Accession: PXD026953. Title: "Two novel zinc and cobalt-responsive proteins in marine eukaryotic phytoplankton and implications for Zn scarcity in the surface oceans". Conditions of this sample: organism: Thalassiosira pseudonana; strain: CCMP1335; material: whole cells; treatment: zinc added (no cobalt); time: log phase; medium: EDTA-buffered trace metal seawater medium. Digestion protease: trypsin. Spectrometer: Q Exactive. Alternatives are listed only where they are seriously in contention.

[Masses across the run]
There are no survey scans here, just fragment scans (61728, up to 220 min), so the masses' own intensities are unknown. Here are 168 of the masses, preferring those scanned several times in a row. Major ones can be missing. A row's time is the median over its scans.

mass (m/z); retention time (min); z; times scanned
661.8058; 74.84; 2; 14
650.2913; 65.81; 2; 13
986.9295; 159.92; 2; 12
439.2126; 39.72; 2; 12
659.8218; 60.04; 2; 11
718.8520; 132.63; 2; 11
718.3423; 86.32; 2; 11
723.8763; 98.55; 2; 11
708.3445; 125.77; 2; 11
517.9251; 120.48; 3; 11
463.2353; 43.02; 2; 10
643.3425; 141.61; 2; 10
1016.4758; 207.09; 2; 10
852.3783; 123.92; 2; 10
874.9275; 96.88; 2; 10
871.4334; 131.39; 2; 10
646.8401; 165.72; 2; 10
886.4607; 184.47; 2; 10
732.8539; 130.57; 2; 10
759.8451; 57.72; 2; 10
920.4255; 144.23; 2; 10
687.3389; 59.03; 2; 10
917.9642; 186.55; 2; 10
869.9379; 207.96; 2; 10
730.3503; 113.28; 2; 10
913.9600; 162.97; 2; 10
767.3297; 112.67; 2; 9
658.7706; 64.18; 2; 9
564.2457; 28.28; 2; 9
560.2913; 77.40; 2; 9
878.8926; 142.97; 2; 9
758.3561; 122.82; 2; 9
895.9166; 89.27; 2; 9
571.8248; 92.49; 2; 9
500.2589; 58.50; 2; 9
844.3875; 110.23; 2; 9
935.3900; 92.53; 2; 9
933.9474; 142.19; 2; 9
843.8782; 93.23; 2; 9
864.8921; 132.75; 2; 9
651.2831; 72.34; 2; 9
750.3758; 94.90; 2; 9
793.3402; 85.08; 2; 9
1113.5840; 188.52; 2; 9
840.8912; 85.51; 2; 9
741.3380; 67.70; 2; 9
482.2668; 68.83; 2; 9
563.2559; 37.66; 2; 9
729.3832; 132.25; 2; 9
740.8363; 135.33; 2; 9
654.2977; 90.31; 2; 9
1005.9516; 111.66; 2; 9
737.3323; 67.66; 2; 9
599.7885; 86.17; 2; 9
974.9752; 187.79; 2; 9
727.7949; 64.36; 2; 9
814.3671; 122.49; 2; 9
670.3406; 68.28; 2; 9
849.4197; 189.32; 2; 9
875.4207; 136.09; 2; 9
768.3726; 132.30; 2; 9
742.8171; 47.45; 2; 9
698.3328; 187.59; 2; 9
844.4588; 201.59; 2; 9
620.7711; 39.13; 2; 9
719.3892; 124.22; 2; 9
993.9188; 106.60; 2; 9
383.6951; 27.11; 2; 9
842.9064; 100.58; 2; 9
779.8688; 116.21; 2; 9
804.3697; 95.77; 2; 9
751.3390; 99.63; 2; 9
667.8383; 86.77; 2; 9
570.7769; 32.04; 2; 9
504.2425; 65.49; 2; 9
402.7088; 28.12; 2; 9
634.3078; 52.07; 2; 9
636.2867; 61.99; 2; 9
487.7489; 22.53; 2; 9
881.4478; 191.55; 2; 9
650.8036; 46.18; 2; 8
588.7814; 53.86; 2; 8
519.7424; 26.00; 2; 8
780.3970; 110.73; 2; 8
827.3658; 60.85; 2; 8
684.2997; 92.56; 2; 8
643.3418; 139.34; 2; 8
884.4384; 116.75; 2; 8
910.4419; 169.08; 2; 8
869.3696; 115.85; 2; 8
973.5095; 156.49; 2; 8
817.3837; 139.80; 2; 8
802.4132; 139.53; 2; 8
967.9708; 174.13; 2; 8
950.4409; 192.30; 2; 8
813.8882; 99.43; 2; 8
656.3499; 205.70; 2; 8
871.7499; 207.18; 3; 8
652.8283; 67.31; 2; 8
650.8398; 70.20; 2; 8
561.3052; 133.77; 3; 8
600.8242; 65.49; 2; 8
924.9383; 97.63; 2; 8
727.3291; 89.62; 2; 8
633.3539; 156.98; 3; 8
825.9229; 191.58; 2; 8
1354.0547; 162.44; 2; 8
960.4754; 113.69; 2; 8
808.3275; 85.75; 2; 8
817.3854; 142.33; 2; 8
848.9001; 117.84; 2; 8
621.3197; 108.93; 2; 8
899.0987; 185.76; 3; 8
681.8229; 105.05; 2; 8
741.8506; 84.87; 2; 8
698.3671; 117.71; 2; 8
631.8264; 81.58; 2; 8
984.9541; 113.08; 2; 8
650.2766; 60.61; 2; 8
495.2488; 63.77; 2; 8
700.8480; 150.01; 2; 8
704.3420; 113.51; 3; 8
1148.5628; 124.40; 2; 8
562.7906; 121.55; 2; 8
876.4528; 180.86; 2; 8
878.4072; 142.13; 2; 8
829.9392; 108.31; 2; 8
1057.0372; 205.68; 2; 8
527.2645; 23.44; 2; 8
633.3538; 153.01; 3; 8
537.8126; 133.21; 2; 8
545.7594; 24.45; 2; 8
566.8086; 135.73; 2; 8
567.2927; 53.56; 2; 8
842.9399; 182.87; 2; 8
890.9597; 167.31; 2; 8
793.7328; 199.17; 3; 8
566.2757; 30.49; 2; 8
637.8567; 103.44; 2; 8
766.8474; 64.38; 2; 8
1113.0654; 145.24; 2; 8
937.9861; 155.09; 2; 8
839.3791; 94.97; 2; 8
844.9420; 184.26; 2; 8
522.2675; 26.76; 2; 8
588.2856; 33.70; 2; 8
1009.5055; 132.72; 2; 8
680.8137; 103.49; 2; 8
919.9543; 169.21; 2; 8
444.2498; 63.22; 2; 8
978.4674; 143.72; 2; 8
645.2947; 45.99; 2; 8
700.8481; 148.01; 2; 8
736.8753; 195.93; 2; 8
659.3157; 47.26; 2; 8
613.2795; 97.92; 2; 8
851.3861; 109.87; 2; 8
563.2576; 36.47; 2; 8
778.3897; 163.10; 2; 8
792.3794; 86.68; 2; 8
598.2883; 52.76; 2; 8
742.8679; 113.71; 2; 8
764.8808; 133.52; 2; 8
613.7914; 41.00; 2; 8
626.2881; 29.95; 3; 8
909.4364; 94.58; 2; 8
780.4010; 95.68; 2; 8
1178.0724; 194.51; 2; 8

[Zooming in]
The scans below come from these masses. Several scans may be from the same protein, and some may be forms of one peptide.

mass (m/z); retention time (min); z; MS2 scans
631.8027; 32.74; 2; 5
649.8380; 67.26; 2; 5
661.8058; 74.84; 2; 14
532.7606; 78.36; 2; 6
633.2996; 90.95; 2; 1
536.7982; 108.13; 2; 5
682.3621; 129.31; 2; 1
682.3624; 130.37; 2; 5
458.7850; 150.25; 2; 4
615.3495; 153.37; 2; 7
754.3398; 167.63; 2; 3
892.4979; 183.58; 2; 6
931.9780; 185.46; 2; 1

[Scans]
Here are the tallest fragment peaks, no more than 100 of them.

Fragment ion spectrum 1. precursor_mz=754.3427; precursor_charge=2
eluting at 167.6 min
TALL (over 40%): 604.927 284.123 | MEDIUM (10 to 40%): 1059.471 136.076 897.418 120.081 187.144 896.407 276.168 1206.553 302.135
Best match: DSVFYDLYNDTR
Estimated probability: 90%
Other candidates: none found
What each peak is:
y2: 276.168
y7: 896.407
y8: 1059.471
y9: 1206.553
b3: 302.135
b3-H2O: 284.123
immonium F: 120.081
immonium Y: 136.076
y7 13C: 897.418

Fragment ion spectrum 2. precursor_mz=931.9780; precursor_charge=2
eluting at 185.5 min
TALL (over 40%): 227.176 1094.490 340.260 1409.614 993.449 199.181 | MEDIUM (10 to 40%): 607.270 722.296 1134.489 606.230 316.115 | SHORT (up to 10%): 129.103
Best match: ILLLDEATSALDSESER selected as M+1
Estimated probability: 90%
Other candidates: none found
What each peak is:
y5: 607.270
y6: 722.296
y9: 993.449
y10: 1094.490
y13: 1409.614
b2: 227.176
b3: 340.260
a2: 199.181
internal DEA: 316.115

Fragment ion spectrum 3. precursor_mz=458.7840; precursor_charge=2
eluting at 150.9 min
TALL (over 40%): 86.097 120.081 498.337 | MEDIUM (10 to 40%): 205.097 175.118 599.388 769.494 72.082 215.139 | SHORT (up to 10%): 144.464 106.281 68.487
Best match: FGLTPLLR
Estimated probability: 99%
Other candidates: none found
What each peak is:
y1: 175.118
y4: 498.337
y5: 599.388
y7: 769.494
b2: 205.097
internal LT: 215.139
immonium L/I: 86.097
immonium F: 120.081

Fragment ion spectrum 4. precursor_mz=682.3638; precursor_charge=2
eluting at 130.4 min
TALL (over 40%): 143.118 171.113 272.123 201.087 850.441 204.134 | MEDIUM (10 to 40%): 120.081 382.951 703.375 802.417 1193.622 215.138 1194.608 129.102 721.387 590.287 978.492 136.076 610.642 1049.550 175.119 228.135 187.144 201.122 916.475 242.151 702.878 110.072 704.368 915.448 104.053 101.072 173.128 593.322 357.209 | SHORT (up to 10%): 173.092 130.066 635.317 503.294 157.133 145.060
Best match: AVGSGTGIQEFLGK
Estimated probability: 90%
Other candidates: none found
What each peak is:
y2: 204.134
y5: 593.322
y6: 721.387
y10: 1049.550
y12: 1193.622
b2: 171.113
b3: 228.135
y1-H2O: 129.102
y6-H2O: 703.375
y6-NH3: 704.368
a2: 143.118
internal GS: 145.060
internal IQ: 242.151
immonium Q: 101.072
immonium F: 120.081

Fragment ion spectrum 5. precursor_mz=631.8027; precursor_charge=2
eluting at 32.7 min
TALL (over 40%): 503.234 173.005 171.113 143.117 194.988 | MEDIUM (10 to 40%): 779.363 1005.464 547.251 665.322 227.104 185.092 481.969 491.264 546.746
Best match: GISPENSSTGSAR
Estimated probability: 90%
Other candidates: none found
What each peak is:
y5: 491.264
y7: 665.322
y8: 779.363
y10: 1005.464
y10²⁺: 503.234
y11²⁺: 546.746
b2: 171.113
a2: 143.117
internal SP: 185.092
internal PE: 227.104

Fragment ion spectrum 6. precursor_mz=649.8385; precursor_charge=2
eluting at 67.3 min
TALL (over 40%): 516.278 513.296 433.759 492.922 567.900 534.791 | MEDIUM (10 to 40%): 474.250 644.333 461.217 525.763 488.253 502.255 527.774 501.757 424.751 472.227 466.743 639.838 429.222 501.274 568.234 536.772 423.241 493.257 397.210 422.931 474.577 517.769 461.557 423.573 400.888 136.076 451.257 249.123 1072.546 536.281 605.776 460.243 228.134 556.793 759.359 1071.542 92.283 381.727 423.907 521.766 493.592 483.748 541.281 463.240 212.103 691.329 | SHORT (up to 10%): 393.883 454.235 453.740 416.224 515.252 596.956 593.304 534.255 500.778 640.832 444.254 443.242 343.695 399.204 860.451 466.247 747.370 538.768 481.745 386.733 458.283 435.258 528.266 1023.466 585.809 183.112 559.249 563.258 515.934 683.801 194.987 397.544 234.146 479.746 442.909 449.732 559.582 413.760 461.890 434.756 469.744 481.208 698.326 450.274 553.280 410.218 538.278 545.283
Best match: INPNLNVNADSK
Estimated probability: 90%
Other candidates: none found
What each peak is:
y2: 234.146
y5: 534.255
y7: 747.370
y8: 860.451
y10: 1071.542
y10²⁺: 536.281
y11²⁺: 593.304
b2: 228.134
precursor-H2O²⁺: 640.832
y10 13C: 1072.546

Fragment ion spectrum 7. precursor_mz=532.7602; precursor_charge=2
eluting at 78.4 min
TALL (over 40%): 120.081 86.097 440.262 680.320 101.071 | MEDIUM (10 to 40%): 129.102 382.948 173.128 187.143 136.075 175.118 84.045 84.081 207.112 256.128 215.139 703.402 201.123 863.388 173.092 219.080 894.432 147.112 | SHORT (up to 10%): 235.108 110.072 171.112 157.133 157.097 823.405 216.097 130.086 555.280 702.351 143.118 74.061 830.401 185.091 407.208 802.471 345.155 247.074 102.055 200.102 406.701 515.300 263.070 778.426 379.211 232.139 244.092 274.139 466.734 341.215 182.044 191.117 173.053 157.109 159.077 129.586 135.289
Best match: FSQFDPAPR
Estimated probability: 99%
Other candidates: none found
What each peak is:
y1: 175.118
y4: 440.262
y5: 555.280
y6: 702.351
y7: 830.401
b2: 235.108
y1-H2O: 157.109
y7-H2O²⁺: 406.701
b3-H2O: 345.155
a2: 207.112
immonium Q-NH3: 84.045
immonium Q: 101.071
immonium F: 120.081

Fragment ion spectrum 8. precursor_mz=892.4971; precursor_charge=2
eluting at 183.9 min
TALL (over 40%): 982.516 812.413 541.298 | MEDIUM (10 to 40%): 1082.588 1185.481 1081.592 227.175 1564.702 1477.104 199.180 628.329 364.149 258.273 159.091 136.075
Best match: LIFTDIVGLPSSPPEAK
Estimated probability: 90%
Other candidates: none found
What each peak is:
y5: 541.298
y6: 628.329
y8: 812.413
y10: 982.516
y11: 1081.592
b2: 227.175
a2: 199.180
internal FTD: 364.149
y11 13C: 1082.588

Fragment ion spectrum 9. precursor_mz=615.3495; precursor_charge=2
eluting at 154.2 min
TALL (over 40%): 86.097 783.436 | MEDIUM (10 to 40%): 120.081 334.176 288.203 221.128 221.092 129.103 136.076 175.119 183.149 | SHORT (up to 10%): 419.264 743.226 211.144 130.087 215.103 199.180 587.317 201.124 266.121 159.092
Best match: YGLIPVPSDLR
Estimated probability: 99%
Other candidates: none found
What each peak is:
y1: 175.119
y2: 288.203
y5: 587.317
y7: 783.436
b2: 221.092
b3: 334.176
internal IP-CO: 183.149
internal IP: 211.144
immonium L/I: 86.097
immonium Y: 136.076

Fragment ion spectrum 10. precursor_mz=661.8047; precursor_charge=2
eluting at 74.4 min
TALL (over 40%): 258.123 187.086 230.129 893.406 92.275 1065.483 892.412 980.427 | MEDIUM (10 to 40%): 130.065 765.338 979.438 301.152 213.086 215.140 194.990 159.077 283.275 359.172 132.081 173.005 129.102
Best match: AWTAQADTMAEK
Estimated probability: 90%
Other candidates: none found
What each peak is:
y7: 765.338
y8: 893.406
y10: 1065.483
b2: 258.123
b3: 359.172
y1-H2O: 129.102
a2: 230.129
internal TAQ: 301.152

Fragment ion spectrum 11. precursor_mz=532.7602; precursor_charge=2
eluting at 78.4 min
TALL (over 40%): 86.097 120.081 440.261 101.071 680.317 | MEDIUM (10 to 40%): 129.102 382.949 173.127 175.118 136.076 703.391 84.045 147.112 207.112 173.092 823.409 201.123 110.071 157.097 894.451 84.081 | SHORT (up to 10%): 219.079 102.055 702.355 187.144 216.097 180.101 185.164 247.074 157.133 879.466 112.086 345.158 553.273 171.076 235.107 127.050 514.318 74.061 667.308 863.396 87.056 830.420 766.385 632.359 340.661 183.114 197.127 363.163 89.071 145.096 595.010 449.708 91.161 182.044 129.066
The same precursor as scan 7 and at about the same time. Recurring here: scan 7's b2, y1, y4, y6 and y7.
Best match: FSQFDPAPR
Estimated probability: 90%
Other candidates: none found
What each peak is:
y1: 175.118
y4: 440.261
y6: 702.355
y7: 830.420
b2: 235.107
b3: 363.163
b3-H2O: 345.158
a2: 207.112
immonium Q-NH3: 84.045
immonium Q: 101.071
immonium R-NH3: 112.086
immonium F: 120.081

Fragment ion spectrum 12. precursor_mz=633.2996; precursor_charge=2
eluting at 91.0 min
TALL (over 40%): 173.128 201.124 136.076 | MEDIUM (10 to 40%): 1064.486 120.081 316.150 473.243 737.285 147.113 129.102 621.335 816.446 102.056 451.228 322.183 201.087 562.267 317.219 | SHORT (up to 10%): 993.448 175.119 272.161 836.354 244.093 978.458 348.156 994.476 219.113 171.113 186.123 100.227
Best match: SIDLVDEAC[+57.0215]SR selected as M+1
Estimated probability: 99%
Other candidates: none found
What each peak is:
y1: 175.119
y6: 737.285
y7: 836.354
b2: 201.124
b3: 316.150
a2: 173.128
internal EA: 201.087
immonium E: 102.056

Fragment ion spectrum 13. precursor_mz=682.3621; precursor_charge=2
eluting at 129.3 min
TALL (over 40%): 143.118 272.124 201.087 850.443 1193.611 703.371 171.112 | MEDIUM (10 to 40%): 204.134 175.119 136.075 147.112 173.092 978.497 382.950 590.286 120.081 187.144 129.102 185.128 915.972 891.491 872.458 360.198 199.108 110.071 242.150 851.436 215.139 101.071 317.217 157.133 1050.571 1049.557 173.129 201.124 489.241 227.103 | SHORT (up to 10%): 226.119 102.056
The same precursor as scan 4. The peaks in common include scan 4's b2, y2, y10 and y12.
Best match: AVGSGTGIQEFLGK
Estimated probability: 90%
Other candidates: none found
What each peak is:
y1: 147.112
y2: 204.134
y3: 317.217
y8: 891.491
y10: 1049.557
y12: 1193.611
b2: 171.112
y1-H2O: 129.102
y6-H2O: 703.371
a2: 143.118
immonium Q: 101.071
immonium E: 102.056
immonium F: 120.081
Another precursor seems to contribute: AEALQFLTEGQR (2+, m/z 681.85): y1 175.119, b2 201.087, b3 272.124, y3 360.198, y4 489.241, y5 590.286, y7 850.443, y8 978.497

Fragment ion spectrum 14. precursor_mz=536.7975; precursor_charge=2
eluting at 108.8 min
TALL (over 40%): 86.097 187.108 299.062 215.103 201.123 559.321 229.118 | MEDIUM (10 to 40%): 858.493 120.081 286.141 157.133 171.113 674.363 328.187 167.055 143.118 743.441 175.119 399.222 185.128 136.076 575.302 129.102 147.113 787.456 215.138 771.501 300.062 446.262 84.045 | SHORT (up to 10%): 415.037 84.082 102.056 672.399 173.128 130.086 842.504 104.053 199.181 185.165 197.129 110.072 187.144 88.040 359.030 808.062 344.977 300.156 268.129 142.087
Best match: DVALVEGLEK
Estimated probability: 99%
Other candidates: none found
What each peak is:
y1: 147.113
y4: 446.262
y5: 575.302
y6: 674.363
y7: 787.456
y8: 858.493
b2: 215.103
b3: 286.141
b4: 399.222
y1-H2O: 129.102
y1-NH3: 130.086
b3-H2O: 268.129
a1: 88.040
a2: 187.108
internal VA-CO: 143.118
internal AL-CO: 157.133
internal VA: 171.113
internal AL: 185.128
internal VE-CO: 201.123
internal VE: 229.118
internal EGL: 300.156
immonium E-H2O: 84.045
immonium K-NH3: 84.082
immonium L/I: 86.097
immonium E: 102.056

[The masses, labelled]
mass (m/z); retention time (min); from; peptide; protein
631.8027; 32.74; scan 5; GISPENSSTGSAR; Methyltransferase type 11 domain-containing protein (B8BQQ3)
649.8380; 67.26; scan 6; INPNLNVNADSK; PBP domain-containing protein (B8C2R7)
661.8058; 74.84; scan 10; AWTAQADTMAEK; Uncharacterized protein (B8BYV5)
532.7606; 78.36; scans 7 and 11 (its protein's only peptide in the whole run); FSQFDPAPR; Serine/threonine-protein phosphatase (B8C1X5) (rests on one peptide)
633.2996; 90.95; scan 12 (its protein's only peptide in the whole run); SIDLVDEAC[+57.0215]SR selected as M+1; clpA (rests on one peptide)
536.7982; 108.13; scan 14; DVALVEGLEK; Uncharacterized protein (B8BYV5)
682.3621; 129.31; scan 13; AVGSGTGIQEFLGK; PBP domain-containing protein (B8C2R7)
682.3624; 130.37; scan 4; AVGSGTGIQEFLGK; PBP domain-containing protein (B8C2R7)
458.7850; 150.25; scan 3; FGLTPLLR; psaL
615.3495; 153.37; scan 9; YGLIPVPSDLR; PBP domain-containing protein (B8C2R7)
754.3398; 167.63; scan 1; DSVFYDLYNDTR; Methyltransferase type 11 domain-containing protein (B8BQQ3)
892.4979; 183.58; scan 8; LIFTDIVGLPSSPPEAK; Methyltransferase type 11 domain-containing protein (B8BQQ3)
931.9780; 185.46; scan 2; ILLLDEATSALDSESER selected as M+1; ABC transporter (B8BWG8)

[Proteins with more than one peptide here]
- Scans 1, 5 and 8: 3 peptides of Methyltransferase type 11 domain-containing protein (THAPSDRAFT_20797, B8BQQ3, Thalassiosira pseudonana). These scans cover residues 45-56, 272-284 and 451-467 of its 574 residues.
- Scans 4, 6, 9 and 13: 3 peptides of PBP domain-containing protein (THAPSDRAFT_262506, B8C2R7, Thalassiosira pseudonana). These scans cover residues 59-72, 162-173 and 334-344 of its 449 residues.
- Scans 10 and 14: 2 peptides of Uncharacterized protein (THAPSDRAFT_3817, B8BYV5, Thalassiosira pseudonana). These scans cover residues 74-85 and 104-113 of its 442 residues.